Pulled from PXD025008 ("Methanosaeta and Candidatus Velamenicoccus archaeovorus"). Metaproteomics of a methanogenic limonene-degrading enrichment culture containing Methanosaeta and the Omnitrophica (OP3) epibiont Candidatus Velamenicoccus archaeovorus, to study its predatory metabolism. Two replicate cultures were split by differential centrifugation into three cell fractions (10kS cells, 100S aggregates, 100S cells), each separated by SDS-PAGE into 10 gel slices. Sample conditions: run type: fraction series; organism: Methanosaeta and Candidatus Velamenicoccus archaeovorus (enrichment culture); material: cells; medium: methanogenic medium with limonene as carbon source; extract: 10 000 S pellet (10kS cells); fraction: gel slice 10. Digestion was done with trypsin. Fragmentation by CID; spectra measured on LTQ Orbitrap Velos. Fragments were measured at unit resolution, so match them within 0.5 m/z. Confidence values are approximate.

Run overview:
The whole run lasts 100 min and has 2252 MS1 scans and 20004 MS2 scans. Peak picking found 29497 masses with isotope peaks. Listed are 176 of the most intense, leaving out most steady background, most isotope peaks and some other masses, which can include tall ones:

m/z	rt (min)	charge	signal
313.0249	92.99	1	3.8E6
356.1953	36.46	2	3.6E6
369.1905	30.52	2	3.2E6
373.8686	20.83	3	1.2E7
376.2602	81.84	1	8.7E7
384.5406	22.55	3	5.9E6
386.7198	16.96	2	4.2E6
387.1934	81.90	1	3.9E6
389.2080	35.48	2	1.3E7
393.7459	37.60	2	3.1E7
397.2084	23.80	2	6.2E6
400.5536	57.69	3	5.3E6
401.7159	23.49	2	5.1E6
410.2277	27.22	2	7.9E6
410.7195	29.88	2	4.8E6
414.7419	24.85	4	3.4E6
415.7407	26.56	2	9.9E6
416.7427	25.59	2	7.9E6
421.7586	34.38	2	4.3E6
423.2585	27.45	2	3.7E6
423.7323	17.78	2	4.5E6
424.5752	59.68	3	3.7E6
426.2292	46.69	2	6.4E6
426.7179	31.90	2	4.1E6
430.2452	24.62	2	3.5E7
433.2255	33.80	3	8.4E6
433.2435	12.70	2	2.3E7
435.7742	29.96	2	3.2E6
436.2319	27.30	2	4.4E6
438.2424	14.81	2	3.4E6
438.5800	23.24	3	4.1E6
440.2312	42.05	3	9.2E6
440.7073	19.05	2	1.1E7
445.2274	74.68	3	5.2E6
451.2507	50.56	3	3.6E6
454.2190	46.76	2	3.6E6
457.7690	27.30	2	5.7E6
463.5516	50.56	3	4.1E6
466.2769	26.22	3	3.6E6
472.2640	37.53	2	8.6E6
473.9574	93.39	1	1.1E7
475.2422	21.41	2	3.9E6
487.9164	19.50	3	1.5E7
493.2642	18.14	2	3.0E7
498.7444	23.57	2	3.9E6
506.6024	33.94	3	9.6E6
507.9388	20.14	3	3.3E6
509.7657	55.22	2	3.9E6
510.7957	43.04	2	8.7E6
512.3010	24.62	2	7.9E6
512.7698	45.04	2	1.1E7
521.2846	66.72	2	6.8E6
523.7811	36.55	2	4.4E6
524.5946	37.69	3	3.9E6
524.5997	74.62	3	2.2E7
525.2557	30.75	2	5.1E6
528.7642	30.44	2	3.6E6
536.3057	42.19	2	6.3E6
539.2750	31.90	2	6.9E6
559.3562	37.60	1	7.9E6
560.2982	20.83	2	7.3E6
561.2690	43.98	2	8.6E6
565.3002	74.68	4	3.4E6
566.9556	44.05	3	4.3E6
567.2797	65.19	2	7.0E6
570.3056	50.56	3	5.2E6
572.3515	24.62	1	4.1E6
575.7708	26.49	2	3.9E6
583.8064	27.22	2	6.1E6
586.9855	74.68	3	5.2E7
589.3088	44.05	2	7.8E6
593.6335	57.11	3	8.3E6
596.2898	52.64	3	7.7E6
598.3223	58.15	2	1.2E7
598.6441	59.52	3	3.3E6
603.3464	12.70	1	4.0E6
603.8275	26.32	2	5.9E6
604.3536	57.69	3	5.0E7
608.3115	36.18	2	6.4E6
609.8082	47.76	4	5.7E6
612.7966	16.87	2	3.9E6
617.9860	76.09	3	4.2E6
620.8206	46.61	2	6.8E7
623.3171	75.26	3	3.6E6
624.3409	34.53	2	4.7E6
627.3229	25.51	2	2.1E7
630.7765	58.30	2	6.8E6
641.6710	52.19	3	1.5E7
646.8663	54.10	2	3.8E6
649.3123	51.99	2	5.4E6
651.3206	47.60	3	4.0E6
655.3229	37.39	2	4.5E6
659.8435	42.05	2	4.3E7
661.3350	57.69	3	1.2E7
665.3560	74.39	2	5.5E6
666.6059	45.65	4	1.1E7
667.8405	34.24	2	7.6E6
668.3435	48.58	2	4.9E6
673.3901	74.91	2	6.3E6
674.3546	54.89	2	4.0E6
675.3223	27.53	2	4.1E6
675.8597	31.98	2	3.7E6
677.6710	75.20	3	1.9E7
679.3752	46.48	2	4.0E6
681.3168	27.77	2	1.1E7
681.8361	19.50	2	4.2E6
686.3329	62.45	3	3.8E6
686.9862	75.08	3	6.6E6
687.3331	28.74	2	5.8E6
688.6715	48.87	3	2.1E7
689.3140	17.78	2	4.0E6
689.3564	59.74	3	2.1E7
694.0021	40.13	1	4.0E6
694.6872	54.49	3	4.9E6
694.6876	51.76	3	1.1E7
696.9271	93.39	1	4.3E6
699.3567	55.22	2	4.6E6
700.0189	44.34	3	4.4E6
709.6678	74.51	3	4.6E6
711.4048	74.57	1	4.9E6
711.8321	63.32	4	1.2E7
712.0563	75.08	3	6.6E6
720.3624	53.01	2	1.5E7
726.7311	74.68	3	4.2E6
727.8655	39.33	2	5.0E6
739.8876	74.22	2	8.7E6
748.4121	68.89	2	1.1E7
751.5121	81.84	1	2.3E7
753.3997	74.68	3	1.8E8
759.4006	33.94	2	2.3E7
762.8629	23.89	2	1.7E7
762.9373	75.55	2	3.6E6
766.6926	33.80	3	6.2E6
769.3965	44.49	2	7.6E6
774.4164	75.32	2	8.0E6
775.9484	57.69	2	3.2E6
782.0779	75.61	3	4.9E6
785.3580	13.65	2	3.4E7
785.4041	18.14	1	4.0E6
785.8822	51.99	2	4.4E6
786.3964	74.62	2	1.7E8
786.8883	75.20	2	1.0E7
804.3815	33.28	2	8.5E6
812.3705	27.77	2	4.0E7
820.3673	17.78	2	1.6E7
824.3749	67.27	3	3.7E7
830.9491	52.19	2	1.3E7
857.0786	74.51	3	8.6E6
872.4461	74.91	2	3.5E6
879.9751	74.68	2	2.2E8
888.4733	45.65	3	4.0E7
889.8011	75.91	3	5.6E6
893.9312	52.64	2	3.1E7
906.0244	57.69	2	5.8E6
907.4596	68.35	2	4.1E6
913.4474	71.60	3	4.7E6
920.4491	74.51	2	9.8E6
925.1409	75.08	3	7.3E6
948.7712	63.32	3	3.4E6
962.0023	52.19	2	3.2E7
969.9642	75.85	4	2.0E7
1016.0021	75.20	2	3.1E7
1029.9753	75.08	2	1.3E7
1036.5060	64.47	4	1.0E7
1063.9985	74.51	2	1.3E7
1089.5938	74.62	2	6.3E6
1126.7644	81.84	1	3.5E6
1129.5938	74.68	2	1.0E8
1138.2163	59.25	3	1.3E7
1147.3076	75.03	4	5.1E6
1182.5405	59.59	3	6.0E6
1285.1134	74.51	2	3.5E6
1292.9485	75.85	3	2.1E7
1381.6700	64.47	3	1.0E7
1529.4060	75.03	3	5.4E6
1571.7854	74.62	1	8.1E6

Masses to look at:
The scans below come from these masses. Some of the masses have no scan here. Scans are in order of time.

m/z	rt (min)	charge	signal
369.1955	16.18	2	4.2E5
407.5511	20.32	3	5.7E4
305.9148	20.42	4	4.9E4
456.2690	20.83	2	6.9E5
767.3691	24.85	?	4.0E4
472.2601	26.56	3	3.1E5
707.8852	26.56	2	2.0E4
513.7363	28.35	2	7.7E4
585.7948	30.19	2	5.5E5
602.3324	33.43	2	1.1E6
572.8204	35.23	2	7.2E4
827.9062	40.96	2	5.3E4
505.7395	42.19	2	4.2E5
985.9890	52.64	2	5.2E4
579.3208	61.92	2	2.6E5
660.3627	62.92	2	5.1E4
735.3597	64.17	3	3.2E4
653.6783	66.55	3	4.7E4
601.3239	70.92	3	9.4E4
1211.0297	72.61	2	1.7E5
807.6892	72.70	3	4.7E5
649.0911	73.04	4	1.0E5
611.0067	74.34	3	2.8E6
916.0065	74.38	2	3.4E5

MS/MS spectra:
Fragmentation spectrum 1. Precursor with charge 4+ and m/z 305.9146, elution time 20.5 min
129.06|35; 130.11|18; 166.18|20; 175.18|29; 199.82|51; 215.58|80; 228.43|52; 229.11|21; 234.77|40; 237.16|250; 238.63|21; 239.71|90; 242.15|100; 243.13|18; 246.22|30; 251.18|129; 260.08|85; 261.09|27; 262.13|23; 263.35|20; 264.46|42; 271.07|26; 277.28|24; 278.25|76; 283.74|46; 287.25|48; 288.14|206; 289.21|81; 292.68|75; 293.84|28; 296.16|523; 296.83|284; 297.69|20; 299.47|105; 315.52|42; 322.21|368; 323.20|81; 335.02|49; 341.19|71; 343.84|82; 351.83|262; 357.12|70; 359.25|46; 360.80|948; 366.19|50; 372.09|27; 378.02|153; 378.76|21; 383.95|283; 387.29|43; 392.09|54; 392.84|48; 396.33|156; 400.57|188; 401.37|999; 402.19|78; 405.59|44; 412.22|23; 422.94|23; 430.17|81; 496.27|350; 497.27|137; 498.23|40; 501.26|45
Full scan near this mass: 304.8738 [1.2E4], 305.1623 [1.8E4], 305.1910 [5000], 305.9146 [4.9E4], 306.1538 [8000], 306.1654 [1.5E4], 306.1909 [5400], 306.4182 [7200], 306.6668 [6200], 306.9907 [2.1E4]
Fragment matches: 175.18: y1; 215.58: b4(2+); 239.71: y3(2+); 242.15: b5-18(2+); 251.18: b5(2+); 296.16: y4(2+); 360.80: y5(2+); 396.33: y6(2+); 430.17: b4; 501.26: b5
Best candidate: AKDDAEIFRR
Conf.: almost certain, 98%

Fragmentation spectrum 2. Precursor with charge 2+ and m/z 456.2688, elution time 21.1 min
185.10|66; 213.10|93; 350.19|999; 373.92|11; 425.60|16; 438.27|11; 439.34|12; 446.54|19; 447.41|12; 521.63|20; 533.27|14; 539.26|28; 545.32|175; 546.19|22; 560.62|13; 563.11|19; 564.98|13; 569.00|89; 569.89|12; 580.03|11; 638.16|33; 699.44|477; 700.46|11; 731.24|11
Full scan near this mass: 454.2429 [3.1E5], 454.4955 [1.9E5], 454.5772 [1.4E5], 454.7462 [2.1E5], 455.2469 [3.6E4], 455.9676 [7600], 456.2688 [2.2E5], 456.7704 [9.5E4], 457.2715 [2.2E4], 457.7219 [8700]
Fragment matches: 185.10: a2; 213.10: b2; 350.19: y6(2+); 539.26: a5; 699.44: y6; 700.46: y6 isotope
Best candidate: VIPEQVAR
Conf.: more likely than not, 75%

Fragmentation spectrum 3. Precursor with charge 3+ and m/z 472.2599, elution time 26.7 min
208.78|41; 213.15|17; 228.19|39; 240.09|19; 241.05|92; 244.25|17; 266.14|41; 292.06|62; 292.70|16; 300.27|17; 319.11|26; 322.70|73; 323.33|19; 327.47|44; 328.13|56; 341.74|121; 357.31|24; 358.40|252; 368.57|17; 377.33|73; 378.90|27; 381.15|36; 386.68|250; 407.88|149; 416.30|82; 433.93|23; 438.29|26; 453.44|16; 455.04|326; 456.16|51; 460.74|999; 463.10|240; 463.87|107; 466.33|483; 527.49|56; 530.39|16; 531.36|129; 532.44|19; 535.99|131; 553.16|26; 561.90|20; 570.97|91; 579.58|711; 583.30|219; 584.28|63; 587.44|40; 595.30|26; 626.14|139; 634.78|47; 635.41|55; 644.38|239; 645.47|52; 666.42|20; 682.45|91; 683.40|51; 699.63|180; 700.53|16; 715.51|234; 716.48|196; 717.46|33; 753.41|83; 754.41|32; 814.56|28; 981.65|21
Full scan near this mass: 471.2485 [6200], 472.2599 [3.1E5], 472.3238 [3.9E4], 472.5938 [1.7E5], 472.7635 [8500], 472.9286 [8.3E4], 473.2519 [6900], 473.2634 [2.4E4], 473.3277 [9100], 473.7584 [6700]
Fragment matches: 208.78: y3(2+); 241.05: b2-17; 322.70: y5(2+); 328.13: b3-17; 341.74: b6-18(2+); 358.40: y6(2+); 377.33: b7-18(2+); 386.68: b7(2+) or y10(3+); 407.88: y7(2+); 416.30: y3; 466.33: parent-18(3+); 531.36: y4; 532.44: y4 isotope; 535.99: y9(2+); 579.58: y10(2+); 583.30: b5-18; 644.38: y5; 645.47: y5 isotope; 715.51: y6; 753.41: b7-18; 754.41: b7-18 isotope; 814.56: y7
Best candidate: QESQQVALDLRK
Conf.: almost certain, 99%

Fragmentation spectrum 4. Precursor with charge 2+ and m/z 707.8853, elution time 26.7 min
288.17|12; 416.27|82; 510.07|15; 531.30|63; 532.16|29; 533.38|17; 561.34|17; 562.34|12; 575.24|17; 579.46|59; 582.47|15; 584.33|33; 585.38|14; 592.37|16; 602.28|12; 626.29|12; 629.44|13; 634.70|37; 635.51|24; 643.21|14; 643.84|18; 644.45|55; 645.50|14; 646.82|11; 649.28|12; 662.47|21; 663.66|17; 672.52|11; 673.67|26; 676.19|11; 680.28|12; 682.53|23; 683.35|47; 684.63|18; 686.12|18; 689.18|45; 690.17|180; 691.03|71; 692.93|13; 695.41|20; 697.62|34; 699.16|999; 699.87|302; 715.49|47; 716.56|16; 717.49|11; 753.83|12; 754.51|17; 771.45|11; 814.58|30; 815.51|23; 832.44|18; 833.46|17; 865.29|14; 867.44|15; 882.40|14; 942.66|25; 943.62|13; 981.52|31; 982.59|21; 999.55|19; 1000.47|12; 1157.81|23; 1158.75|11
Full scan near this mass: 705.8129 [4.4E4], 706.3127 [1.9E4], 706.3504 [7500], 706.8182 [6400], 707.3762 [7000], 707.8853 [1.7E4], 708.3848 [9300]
Same neutral mass as scan 3, in a different charge state and at about the same time. Recurring here: that scan's y3, y4, y5, y6, y7 and y10(2+).
Fragment matches: 416.27: y3; 531.30: y4; 532.16: y4 isotope; 579.46: y10(2+); 584.33: b5-17; 585.38: b5-17 isotope; 644.45: y5; 645.50: y5 isotope; 682.53: b6-18; 683.35: b6-17; 697.62: y6-18; 699.16: parent-18(2+); 699.87: parent-17(2+); 715.49: y6; 716.56: y6 isotope; 814.58: y7; 942.66: y8; 943.62: y8 isotope; 981.52: b9-18; 1157.81: y10; 1158.75: y10 isotope
Best candidate: QESQQVALDLRK
Conf.: almost certain, 99%

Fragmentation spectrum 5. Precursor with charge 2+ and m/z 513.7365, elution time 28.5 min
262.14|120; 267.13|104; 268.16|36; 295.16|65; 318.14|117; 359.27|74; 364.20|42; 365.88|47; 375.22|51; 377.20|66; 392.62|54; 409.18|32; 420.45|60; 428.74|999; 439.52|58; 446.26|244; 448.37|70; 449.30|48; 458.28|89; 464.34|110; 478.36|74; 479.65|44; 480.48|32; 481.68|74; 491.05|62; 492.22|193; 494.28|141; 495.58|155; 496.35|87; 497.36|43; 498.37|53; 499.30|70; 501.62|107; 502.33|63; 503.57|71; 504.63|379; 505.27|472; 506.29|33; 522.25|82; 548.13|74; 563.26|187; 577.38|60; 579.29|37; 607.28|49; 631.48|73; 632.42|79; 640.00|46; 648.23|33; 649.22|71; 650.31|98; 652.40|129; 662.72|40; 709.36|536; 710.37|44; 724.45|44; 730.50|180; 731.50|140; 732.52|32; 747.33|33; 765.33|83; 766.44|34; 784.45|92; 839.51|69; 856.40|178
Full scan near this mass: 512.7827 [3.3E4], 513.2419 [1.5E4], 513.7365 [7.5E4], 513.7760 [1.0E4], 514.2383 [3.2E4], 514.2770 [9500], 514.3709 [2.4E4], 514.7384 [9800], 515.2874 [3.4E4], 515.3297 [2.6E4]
Fragment matches: 262.14: y2; 318.14: b3; 359.27: y3-18; 375.22: b4; 377.20: y3; 428.74: y8(2+); 448.37: y4; 494.28: a5; 504.63: parent-18(2+); 505.27: y5; 506.29: y5 isotope; 522.25: b5; 579.29: b6; 650.31: b7; 652.40: y6; 709.36: y7; 710.37: y7 isotope; 747.33: b8-18; 765.33: b8; 766.44: b8 isotope; 856.40: y8
Best candidate: GIM[Oxidation]GFGADSR
Conf.: almost certain, 99%

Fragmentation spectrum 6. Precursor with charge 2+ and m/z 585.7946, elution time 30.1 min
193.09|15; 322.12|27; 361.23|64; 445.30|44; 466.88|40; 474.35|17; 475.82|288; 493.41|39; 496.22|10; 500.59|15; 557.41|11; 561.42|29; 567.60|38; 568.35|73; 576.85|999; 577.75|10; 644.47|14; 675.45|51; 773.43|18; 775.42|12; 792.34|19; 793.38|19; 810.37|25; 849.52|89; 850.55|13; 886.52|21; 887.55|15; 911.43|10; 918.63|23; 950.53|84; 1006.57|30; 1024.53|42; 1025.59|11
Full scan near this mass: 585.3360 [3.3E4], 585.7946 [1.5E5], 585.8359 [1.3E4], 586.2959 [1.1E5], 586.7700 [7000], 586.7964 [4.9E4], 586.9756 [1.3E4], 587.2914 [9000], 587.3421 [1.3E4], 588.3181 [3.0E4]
Fragment matches: 193.09: a2; 322.12: b3; 361.23: y3; 466.88: y8-18(2+); 474.35: y4; 475.82: y8(2+); 496.22: b4; 561.42: y5; 576.85: parent-18(2+); 675.45: y6; 792.34: b7-18; 793.38: b7-17; 810.37: b7; 849.52: y7; 850.55: y7 isotope; 911.43: b8; 950.53: y8; 1006.57: b9-18; 1024.53: b9; 1025.59: b9 isotope
Best candidate: GYTC[Propionamide]NSITIK
Conf.: almost certain, 99%

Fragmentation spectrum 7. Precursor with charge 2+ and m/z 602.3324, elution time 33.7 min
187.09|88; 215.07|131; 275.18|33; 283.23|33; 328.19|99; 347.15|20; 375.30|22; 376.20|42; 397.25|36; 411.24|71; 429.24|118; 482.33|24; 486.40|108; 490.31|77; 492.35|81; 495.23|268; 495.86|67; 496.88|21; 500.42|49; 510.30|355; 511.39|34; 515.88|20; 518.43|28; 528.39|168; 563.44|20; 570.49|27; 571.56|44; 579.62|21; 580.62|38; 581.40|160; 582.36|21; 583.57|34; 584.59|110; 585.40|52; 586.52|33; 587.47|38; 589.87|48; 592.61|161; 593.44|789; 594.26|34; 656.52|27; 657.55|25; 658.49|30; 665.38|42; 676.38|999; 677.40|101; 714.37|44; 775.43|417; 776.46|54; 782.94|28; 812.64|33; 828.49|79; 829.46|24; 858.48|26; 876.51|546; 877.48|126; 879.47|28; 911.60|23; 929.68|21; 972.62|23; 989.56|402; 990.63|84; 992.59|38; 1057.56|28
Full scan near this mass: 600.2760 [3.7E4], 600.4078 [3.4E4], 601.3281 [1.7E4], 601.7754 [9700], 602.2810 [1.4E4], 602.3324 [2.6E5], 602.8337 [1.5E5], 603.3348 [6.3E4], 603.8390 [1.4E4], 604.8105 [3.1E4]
Fragment matches: 187.09: a2; 215.07: b2; 275.18: y3; 328.19: b3; 376.20: y4; 411.24: b4-18; 429.24: b4; 486.40: y10-18(2+); 490.31: y5; 495.23: y10(2+); 500.42: a5; 510.30: b5-18; 528.39: b5; 581.40: b6-18; 582.36: b6-18 isotope; 593.44: parent-18(2+); 676.38: y7; 677.40: y7 isotope; 714.37: b7; 775.43: y8; 776.46: y8 isotope; 828.49: b8; 829.46: b8 isotope; 858.48: y9-18; 876.51: y9; 877.48: y9 isotope; 911.60: b9-18; 929.68: b9; 972.62: y10-17; 989.56: y10; 990.63: y10 isotope; 1057.56: b11
Best candidate: TLLTVADNTGAK
Conf.: almost certain, 99%

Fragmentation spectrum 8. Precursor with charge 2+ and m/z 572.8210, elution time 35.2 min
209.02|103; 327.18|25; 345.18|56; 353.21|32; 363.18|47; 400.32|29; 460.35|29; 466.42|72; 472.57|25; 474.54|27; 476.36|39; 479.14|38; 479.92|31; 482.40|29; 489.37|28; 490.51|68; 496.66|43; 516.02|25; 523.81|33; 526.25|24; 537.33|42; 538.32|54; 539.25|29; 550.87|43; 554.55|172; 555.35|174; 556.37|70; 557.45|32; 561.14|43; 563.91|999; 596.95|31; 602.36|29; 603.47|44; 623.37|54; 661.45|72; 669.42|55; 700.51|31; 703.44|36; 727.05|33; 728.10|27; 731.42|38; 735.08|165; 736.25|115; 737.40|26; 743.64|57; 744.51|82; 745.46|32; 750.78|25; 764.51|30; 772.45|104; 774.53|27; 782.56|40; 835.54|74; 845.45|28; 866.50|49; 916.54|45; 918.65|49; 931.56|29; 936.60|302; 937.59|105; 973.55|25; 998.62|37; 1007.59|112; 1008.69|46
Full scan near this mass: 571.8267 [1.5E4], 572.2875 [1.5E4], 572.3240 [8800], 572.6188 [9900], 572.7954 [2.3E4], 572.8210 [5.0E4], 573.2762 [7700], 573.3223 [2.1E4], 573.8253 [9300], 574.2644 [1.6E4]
Fragment matches: 209.02: b2; 345.18: y3-18; 363.18: y3; 476.36: y4; 538.32: b5-18; 563.91: parent-18(2+); 669.42: b6; 764.51: b7-18; 782.56: b7; 835.54: y7; 918.65: y8-18; 936.60: y8; 937.59: y8 isotope; 998.62: b9; 1007.59: y9; 1008.69: y9 isotope
Best candidate: HATVFIITDK
Conf.: almost certain, 99%

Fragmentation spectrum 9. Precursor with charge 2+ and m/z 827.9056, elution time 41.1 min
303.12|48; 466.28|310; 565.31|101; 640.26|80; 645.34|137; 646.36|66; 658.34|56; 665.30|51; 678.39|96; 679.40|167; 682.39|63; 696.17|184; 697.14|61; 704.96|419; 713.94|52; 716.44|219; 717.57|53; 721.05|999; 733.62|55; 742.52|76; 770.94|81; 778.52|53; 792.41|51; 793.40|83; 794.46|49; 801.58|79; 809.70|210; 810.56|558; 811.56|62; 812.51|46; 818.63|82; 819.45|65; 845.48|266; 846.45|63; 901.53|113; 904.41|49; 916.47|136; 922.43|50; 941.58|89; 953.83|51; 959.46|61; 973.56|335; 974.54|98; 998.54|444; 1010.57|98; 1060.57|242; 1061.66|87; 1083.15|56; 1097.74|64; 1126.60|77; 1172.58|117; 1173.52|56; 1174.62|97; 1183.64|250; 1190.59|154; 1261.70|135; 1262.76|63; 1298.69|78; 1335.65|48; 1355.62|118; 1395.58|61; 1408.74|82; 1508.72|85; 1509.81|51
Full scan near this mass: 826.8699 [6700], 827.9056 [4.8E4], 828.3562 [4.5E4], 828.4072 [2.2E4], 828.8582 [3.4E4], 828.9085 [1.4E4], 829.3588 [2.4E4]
Fragment matches: 645.34: y6; 646.36: y6 isotope; 665.30: b6-17; 682.39: b6; 704.96: y14(2+); 716.44: y7; 717.57: y7 isotope; 778.52: y15(2+); 792.41: b8-18; 793.40: b8-17; 794.46: b8-17 isotope; 810.56: b8; 811.56: b8 isotope; 845.48: y8; 846.45: y8 isotope; 916.47: y9; 922.43: b9-17; 973.56: y10; 974.54: y10 isotope; 1010.57: b10; 1060.57: y11; 1061.66: y11 isotope; 1174.62: y12; 1261.70: y13; 1262.76: y13 isotope; 1395.58: b14; 1408.74: y14; 1508.72: b15; 1509.81: b15 isotope
Best candidate: VFFSNSGAEANEAAIK
Conf.: almost certain, 99%

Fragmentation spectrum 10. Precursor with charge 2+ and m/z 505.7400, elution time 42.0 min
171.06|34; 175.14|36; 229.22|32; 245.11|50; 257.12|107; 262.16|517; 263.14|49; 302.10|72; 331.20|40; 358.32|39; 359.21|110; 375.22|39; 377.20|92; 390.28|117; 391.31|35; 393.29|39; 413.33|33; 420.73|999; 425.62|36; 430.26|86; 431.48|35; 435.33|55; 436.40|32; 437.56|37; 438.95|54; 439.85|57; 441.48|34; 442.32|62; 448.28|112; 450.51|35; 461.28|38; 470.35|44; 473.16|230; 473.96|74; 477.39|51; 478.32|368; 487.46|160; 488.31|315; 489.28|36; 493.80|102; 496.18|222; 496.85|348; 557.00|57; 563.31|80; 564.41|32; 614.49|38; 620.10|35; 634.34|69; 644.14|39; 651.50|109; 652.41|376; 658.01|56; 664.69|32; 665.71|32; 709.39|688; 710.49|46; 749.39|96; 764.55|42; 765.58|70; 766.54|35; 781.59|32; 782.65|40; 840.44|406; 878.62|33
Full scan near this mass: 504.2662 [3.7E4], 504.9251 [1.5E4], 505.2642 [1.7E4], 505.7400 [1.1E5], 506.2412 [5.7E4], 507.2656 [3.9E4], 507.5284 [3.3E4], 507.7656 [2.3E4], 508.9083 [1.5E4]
Compared with scan 5, this peptide measures about 15.99 Da lighter. The peaks in common include that scan's y2, y3, y4, y6 and y7. Shifted by that mass: that scan's b3 to 302.10, b4 to 359.21, b6 to 563.31, b8 to 749.39, y8 to 840.44.
Fragment matches: 171.06: b2; 175.14: y1; 262.16: y2; 302.10: b3; 331.20: a4; 359.21: b4; 377.20: y3; 420.73: y8(2+); 430.26: y4-18; 448.28: y4; 488.31: b5-18; 489.28: b5-18 isotope; 496.85: parent-18(2+); 563.31: b6; 564.41: b6 isotope; 652.41: y6; 709.39: y7; 710.49: y7 isotope; 749.39: b8; 840.44: y8
Best candidate: GIMGFGADSR
Conf.: almost certain, 99%

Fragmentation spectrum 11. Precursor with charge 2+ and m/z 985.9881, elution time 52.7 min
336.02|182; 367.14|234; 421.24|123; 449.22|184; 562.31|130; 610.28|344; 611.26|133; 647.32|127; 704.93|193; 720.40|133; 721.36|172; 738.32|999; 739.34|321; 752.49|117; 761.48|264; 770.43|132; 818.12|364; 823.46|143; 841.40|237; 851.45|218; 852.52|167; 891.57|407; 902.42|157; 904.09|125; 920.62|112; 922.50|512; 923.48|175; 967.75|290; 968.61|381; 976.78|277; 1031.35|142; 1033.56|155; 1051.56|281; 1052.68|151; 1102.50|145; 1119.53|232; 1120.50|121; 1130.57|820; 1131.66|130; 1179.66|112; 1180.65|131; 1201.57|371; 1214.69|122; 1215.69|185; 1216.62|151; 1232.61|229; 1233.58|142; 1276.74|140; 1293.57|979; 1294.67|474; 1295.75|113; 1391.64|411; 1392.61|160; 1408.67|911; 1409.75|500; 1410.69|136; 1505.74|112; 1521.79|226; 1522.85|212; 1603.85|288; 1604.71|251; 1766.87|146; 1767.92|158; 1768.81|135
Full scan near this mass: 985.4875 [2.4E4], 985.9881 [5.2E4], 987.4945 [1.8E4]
Fragment matches: 336.02: b3; 367.14: y3; 421.24: a4; 449.22: b4; 562.31: b5; 610.28: y5; 611.26: y5 isotope; 647.32: y11(2+); 704.93: y12(2+); 720.40: y6-18; 721.36: y6-17; 738.32: y6; 739.34: y6 isotope; 752.49: y13-18(2+); 761.48: y13(2+); 818.12: y14(2+); 851.45: y7; 891.57: y15(2+); 902.42: b8-17; 922.50: y8; 923.48: y8 isotope; 976.78: parent-18(2+); 1033.56: y9-18; 1051.56: y9; 1052.68: y9 isotope; 1102.50: b10-17; 1119.53: b10; 1120.50: b10 isotope; 1179.66: y10; 1232.61: b11; 1233.58: b11 isotope; 1293.57: y11; 1294.67: y11 isotope; 1391.64: y12-17; 1392.61: y12-17 isotope; 1408.67: y12; 1409.75: y12 isotope; 1521.79: y13; 1522.85: y13 isotope; 1603.85: b14; 1604.71: b14 isotope; 1766.87: b15; 1767.92: b15 isotope
Best candidate: GMFLIDNQEAIKNEYGK with an M+1 precursor
Conf.: almost certain, 99%

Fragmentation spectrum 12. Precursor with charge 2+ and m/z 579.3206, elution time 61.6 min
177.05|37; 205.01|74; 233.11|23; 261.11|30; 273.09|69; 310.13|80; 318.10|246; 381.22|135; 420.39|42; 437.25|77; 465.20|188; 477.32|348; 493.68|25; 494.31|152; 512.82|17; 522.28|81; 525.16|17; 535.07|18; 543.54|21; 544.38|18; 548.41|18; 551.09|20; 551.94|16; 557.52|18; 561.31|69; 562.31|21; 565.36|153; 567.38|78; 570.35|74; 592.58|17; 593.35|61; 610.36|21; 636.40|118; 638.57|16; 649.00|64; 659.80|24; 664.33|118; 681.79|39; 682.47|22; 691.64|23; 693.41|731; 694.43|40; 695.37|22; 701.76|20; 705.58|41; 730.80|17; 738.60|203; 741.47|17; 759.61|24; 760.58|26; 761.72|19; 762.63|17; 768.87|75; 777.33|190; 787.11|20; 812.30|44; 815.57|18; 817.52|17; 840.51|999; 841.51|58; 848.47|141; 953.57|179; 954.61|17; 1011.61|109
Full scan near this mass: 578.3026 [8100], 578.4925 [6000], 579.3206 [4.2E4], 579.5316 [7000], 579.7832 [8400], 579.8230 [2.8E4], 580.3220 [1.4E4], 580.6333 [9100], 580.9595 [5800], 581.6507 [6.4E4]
Fragment matches: 177.05: a2; 205.01: b2; 310.13: y2; 318.10: b3; 381.22: y3; 437.25: a4; 465.20: b4; 477.32: y9(2+) or y4-17; 494.31: y4; 522.28: b5; 565.36: y5; 570.35: parent-18(2+); 593.35: b6; 636.40: y6; 664.33: b7; 693.41: y7; 694.43: y7 isotope; 777.33: b8; 840.51: y8; 841.51: y8 isotope; 848.47: b9; 953.57: y9; 954.61: y9 isotope; 1011.61: b10
Best candidate: GFIFGAALAYK
Conf.: almost certain, 99%

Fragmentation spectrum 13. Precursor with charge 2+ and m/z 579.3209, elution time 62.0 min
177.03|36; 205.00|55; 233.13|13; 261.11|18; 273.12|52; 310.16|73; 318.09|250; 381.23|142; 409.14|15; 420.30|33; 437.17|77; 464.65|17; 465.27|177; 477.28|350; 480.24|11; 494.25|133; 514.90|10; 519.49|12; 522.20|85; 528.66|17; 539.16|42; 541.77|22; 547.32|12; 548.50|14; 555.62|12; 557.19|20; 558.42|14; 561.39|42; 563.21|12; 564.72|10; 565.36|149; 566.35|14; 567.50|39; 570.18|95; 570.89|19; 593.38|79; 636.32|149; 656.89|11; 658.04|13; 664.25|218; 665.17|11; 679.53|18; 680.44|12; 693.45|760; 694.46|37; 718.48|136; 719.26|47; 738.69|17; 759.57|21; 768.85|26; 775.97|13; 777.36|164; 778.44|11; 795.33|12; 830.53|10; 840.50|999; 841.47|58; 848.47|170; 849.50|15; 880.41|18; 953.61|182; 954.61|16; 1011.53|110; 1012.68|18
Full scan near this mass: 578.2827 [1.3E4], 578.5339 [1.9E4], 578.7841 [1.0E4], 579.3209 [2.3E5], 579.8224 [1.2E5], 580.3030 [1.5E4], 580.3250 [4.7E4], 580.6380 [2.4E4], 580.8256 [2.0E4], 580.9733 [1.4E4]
The same precursor as scan 12 and at about the same time. Shared peaks include scan 12's y2, y3, y4, y5, y6, y7, y8 and y9.
Fragment matches: 177.03: a2; 205.00: b2; 310.16: y2; 318.09: b3; 381.23: y3; 437.17: a4; 465.27: b4; 477.28: y9(2+) or y4-17; 494.25: y4; 522.20: b5; 565.36: y5; 566.35: y5 isotope; 570.18: parent-18(2+); 593.38: b6; 636.32: y6; 664.25: b7; 665.17: b7 isotope; 693.45: y7; 694.46: y7 isotope; 777.36: b8; 778.44: b8 isotope; 840.50: y8; 841.47: y8 isotope; 848.47: b9; 849.50: b9 isotope; 953.61: y9; 954.61: y9 isotope; 1011.53: b10; 1012.68: b10 isotope
Best candidate: GFIFGAALAYK
Conf.: almost certain, 99%

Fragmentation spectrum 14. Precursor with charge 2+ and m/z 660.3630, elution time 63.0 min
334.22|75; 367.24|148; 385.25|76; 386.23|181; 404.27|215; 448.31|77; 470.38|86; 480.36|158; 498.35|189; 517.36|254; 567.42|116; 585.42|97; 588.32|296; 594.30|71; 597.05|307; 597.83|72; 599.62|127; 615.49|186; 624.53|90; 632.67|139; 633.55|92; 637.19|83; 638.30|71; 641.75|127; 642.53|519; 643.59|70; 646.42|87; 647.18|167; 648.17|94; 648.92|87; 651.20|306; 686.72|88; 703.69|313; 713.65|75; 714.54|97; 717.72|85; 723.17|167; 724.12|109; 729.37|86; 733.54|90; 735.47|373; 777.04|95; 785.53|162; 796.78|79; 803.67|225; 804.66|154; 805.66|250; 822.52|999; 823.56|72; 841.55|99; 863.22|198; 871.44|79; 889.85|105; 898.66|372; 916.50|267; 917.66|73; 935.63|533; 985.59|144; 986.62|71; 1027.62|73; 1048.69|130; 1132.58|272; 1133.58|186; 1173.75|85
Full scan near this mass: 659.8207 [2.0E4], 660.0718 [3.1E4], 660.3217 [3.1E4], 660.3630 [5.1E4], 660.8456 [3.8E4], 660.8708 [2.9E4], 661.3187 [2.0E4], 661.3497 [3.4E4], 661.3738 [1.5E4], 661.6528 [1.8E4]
Fragment matches: 367.24: b4-18; 385.25: b4; 386.23: y3-18; 404.27: y3; 470.38: a5; 480.36: b5-18; 498.35: b5; 517.36: y4; 567.42: b6-18; 585.42: b6; 588.32: y5; 651.20: parent-18(2+); 735.47: y6; 785.53: b8-18; 822.52: y7; 823.56: y7 isotope; 916.50: b9; 935.63: y8; 1027.62: b10-18; 1048.69: y9; 1173.75: b11 or y11-17
Best candidate: EAALLSFALEQK
Conf.: almost certain, 99%

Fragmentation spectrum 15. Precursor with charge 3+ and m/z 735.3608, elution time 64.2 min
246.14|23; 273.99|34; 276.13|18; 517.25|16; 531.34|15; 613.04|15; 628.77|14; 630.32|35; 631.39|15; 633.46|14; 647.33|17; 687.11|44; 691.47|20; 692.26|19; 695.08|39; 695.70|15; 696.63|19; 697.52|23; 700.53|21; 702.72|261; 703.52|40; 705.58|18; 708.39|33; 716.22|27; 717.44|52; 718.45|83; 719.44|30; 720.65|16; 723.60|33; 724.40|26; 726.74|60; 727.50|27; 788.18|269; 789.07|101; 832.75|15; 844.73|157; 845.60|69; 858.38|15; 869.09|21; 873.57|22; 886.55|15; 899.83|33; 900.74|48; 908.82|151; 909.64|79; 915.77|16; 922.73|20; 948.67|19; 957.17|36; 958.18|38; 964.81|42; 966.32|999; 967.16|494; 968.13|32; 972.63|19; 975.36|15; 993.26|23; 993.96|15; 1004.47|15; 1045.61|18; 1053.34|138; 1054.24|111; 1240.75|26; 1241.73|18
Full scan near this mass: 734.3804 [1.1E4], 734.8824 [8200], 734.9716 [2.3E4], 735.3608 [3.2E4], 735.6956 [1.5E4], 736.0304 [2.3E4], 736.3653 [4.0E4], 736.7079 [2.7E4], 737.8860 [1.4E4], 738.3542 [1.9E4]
Fragment matches: 246.14: a2; 273.99: b2; 630.32: b5; 631.39: b5 isotope; 687.11: y12(2+); 702.72: y18(3+); 717.44: b6; 788.18: y14(2+); 844.73: y15(2+); 908.82: y16(2+); 966.32: y17(2+); 1053.34: y18(2+)
Best candidate: VC[Propionamide]DQISDAVLDEVLKNDEK
Conf.: almost certain, 99%

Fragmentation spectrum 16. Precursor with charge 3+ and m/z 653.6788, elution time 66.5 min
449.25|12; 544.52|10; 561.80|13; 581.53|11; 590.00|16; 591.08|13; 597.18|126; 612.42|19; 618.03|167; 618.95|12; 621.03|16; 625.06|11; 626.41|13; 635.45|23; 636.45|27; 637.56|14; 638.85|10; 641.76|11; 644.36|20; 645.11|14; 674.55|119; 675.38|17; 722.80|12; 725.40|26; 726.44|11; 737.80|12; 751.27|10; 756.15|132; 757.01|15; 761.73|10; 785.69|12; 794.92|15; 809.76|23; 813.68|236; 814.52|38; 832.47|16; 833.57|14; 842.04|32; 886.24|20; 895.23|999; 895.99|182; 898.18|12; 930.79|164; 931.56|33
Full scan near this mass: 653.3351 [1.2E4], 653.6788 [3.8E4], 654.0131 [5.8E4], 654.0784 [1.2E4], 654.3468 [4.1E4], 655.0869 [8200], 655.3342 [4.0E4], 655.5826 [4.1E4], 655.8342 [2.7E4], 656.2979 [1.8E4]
Fragment matches: 597.18: y15(3+); 618.03: y11(2+); 674.55: y12(2+); 725.40: b6; 726.44: b6 isotope; 756.15: y13(2+); 813.68: y14(2+); 895.23: y15(2+); 930.79: y16(2+)
Best candidate: VAYDYLGGESLFLIDRK
Conf.: highly likely, 90%

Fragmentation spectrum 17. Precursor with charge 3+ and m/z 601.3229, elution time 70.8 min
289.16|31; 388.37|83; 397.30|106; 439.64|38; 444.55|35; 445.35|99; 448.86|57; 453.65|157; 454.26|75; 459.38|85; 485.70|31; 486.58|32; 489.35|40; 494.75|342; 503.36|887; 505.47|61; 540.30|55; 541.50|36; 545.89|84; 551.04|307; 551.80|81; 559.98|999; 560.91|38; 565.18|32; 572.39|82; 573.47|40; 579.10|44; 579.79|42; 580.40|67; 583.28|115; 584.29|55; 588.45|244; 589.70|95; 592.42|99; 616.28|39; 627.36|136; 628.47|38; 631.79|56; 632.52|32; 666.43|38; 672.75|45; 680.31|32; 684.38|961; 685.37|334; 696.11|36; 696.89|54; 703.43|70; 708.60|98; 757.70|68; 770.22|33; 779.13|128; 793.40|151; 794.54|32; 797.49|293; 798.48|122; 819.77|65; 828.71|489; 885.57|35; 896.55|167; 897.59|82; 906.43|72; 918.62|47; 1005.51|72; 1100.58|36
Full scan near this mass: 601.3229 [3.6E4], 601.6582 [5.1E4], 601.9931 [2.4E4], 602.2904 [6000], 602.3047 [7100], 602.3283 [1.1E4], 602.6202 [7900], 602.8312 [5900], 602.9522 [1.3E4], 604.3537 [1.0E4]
Fragment matches: 397.30: b7(2+); 448.86: y8(2+); 453.65: b8(2+); 494.75: b9-18(2+) or b9-17(2+); 503.36: b9(2+); 505.47: y9(2+); 540.30: y4; 551.04: b10-18(2+); 559.98: b10(2+); 588.45: b11(2+); 627.36: y5; 628.47: y5 isotope; 631.79: b12(2+); 666.43: y6-18; 680.31: b6; 684.38: y6; 685.37: y6 isotope; 779.13: b14(2+); 793.40: b7; 794.54: b7 isotope; 797.49: y7; 798.48: y7 isotope; 828.71: b15(2+); 896.55: y8; 897.59: y8 isotope; 906.43: b8; 1005.51: b9; 1100.58: b10-18
Best candidate: QHNDANILVLGSFFVK
Conf.: almost certain, 99%

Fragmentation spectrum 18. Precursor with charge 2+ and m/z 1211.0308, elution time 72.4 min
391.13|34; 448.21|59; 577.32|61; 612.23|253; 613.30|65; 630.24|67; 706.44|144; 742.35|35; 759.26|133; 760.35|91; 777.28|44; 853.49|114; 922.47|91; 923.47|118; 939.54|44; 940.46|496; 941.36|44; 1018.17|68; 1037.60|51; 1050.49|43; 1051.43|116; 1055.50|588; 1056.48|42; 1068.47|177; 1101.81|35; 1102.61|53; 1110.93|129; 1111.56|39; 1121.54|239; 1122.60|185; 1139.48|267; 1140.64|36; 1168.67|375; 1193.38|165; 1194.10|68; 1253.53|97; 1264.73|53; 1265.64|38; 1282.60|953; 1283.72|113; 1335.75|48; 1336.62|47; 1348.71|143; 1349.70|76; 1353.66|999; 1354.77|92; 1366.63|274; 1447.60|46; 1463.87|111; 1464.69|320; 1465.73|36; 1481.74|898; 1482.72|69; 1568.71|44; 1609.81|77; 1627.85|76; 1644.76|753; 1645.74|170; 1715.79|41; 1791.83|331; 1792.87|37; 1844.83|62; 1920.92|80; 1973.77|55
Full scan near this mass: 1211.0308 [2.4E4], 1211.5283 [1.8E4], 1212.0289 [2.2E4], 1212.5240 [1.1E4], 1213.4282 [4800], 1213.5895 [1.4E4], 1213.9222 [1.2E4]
Fragment matches: 448.21: y4; 577.32: y5; 612.23: b5-18; 630.24: b5; 706.44: y6; 759.26: b6-18; 777.28: b6; 853.49: y7; 922.47: y8-18 or b7-18; 923.47: y8-17 or b7-17; 940.46: y8 or b7; 1018.17: y17(2+); 1037.60: y9-18; 1050.49: b8-18; 1051.43: b8-17; 1055.50: y9; 1056.48: y9 isotope; 1068.47: b8; 1110.93: y18(2+); 1111.56: a9; 1121.54: b9-18; 1122.60: b9-18 isotope; 1139.48: b9; 1140.64: b9 isotope; 1168.67: y10; 1253.53: b10; 1264.73: y11-18; 1282.60: y11; 1283.72: y11 isotope; 1335.75: y12-18; 1348.71: b11-18; 1353.66: y12; 1354.77: y12 isotope; 1366.63: b11; 1464.69: b12-17 or y13-17; 1481.74: y13; 1482.72: y13 isotope; 1568.71: b13; 1627.85: y14-17; 1644.76: y14; 1645.74: y14 isotope; 1715.79: b14; 1791.83: y15; 1792.87: y15 isotope; 1844.83: b15; 1920.92: y16; 1973.77: b16
Best candidate: EAWNEFYQANLDSFEETAEK
Conf.: almost certain, 99%

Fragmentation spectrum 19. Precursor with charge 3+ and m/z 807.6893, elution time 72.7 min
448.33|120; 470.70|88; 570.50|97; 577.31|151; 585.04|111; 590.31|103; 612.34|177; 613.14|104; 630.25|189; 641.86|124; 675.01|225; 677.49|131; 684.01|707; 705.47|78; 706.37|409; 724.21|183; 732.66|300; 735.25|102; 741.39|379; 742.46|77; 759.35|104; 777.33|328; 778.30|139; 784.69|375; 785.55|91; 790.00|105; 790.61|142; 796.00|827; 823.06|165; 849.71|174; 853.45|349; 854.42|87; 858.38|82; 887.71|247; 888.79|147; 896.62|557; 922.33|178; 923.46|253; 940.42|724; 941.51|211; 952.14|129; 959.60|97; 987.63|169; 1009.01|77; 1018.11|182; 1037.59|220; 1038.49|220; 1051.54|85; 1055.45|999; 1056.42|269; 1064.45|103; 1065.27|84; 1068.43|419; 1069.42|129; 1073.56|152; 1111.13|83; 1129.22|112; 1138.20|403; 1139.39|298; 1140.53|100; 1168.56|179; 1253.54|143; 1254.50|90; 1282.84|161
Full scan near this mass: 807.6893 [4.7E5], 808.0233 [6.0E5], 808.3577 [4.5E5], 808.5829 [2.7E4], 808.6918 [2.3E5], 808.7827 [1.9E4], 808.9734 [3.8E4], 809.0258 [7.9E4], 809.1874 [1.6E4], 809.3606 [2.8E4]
Same neutral mass as scan 18, at another charge and at about the same time. The peaks in common include scan 18's y4, y5, y6, y7, y9, y10, y17(2+) and y18(2+).
Fragment matches: 448.33: y4; 470.70: y8(2+) or b7(2+); 577.31: y5; 585.04: y10(2+); 630.25: b5; 641.86: y11(2+); 677.49: y12(2+); 684.01: b11(2+); 706.37: y6; 741.39: y13(2+) or b12(2+); 759.35: b6-18; 777.33: b6; 778.30: b6 isotope; 784.69: b13(2+); 823.06: y14(2+); 853.45: y7; 854.42: y7 isotope; 858.38: b14(2+); 896.62: y15(2+); 922.33: b7-18 or y8-18; 940.42: y8 or b7; 987.63: b16(2+); 1009.01: y17-18(2+); 1018.11: y17(2+); 1055.45: y9; 1056.42: y9 isotope; 1064.45: b18-18(2+); 1068.43: b8; 1069.42: b8 isotope; 1073.56: b18(2+); 1111.13: y18(2+); 1138.20: b19(2+); 1168.56: y10; 1253.54: b10; 1254.50: b10 isotope
Best candidate: EAWNEFYQANLDSFEETAEK
Conf.: almost certain, 99%

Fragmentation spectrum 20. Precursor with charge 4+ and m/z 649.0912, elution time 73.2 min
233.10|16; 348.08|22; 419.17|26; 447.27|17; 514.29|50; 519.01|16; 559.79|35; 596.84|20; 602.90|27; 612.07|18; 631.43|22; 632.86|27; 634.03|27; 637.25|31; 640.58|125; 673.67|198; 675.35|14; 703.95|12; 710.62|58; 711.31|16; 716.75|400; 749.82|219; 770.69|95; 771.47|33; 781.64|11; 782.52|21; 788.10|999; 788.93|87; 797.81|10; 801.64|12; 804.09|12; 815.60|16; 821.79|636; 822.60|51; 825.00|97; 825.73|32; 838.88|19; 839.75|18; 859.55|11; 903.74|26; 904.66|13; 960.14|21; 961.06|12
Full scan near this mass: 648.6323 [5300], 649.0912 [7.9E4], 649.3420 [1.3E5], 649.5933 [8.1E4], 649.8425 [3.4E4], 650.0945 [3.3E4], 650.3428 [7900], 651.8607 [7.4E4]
Fragment matches: 348.08: b3; 419.17: a4; 559.79: y15(3+); 602.90: y16(3+); 631.43: b12-18(2+); 640.58: b12(2+) or y17(3+); 673.67: y18(3+); 716.75: y19(3+); 749.82: y20(3+); 770.69: y14(2+); 788.10: y21(3+) or b7; 821.79: y22(3+); 903.74: y16(2+); 960.14: y17(2+)
Best candidate: MTDVEVIEHPGAALIVPFLDRDR
Conf.: almost certain, 99%

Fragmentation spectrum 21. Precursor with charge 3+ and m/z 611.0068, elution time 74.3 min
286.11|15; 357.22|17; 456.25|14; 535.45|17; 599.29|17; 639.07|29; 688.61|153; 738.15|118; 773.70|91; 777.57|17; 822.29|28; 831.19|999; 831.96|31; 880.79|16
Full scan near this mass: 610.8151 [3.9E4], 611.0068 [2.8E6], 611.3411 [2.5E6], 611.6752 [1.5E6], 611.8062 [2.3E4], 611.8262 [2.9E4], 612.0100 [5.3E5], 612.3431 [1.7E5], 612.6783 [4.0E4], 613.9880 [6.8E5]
Fragment matches: 357.22: b4; 456.25: b5; 639.07: y11(2+); 688.61: y12(2+); 738.15: y13(2+); 773.70: y14(2+); 831.19: y15(2+)
Best candidate: AVDAVVEELKELSTSIK
Conf.: almost certain, 99%

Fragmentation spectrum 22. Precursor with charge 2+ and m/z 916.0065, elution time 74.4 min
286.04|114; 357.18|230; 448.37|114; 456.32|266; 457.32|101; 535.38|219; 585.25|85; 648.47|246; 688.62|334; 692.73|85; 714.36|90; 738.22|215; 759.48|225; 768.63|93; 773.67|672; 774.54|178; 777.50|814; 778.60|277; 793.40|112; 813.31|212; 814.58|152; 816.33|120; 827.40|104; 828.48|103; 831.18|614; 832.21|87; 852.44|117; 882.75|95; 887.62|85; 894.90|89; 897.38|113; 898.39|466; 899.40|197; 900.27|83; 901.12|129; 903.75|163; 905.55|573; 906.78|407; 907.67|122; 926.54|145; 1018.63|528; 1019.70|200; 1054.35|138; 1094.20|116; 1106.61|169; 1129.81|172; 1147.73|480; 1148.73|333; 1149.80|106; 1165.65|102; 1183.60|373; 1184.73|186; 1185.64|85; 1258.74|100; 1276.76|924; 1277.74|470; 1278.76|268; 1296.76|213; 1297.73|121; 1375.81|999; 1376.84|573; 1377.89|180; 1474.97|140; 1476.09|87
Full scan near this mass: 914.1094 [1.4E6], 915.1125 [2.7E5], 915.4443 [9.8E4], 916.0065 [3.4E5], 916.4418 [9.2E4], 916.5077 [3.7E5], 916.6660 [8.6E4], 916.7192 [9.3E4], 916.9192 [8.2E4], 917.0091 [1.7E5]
The same neutral mass as scan 21, in a different charge state and at about the same time. The peaks in common include scan 21's b4, b5, y12(2+), y13(2+), y14(2+) and y15(2+).
Fragment matches: 286.04: b3; 357.18: b4; 448.37: y4; 456.32: b5; 457.32: b5 isotope; 535.38: y5; 648.47: y6; 688.62: y12(2+); 738.22: y13(2+); 759.48: y7-18; 773.67: y14(2+); 777.50: y7; 778.60: y7 isotope; 813.31: b8; 831.18: y15(2+); 887.62: y8-18; 905.55: y8; 926.54: b9; 1018.63: y9; 1019.70: y9 isotope; 1147.73: y10; 1148.73: y10 isotope; 1165.65: b11-18; 1183.60: b11; 1184.73: b11 isotope; 1258.74: y11-18; 1276.76: y11; 1277.74: y11 isotope; 1296.76: b12; 1297.73: b12 isotope; 1375.81: y12; 1376.84: y12 isotope; 1474.97: y13; 1476.09: y13 isotope
Best candidate: AVDAVVEELKELSTSIK
Conf.: almost certain, 99%

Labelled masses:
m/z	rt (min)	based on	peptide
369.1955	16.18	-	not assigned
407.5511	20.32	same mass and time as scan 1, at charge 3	AKDDAEIFRR
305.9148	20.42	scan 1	AKDDAEIFRR
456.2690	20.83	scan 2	VIPEQVAR (uncertain)
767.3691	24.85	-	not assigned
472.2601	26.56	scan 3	QESQQVALDLRK
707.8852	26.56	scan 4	QESQQVALDLRK
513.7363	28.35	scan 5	GIM[Oxidation]GFGADSR
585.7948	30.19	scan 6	GYTC[Propionamide]NSITIK
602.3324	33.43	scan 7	TLLTVADNTGAK
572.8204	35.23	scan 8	HATVFIITDK
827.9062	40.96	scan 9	VFFSNSGAEANEAAIK
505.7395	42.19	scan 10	GIMGFGADSR
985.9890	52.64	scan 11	GMFLIDNQEAIKNEYGK with an M+1 precursor
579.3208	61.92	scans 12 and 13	GFIFGAALAYK
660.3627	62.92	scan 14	EAALLSFALEQK
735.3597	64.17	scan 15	VC[Propionamide]DQISDAVLDEVLKNDEK
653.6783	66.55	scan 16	VAYDYLGGESLFLIDRK
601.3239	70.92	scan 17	QHNDANILVLGSFFVK
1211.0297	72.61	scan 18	EAWNEFYQANLDSFEETAEK
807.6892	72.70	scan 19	EAWNEFYQANLDSFEETAEK
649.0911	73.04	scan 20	MTDVEVIEHPGAALIVPFLDRDR
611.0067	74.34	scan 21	AVDAVVEELKELSTSIK
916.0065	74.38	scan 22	AVDAVVEELKELSTSIK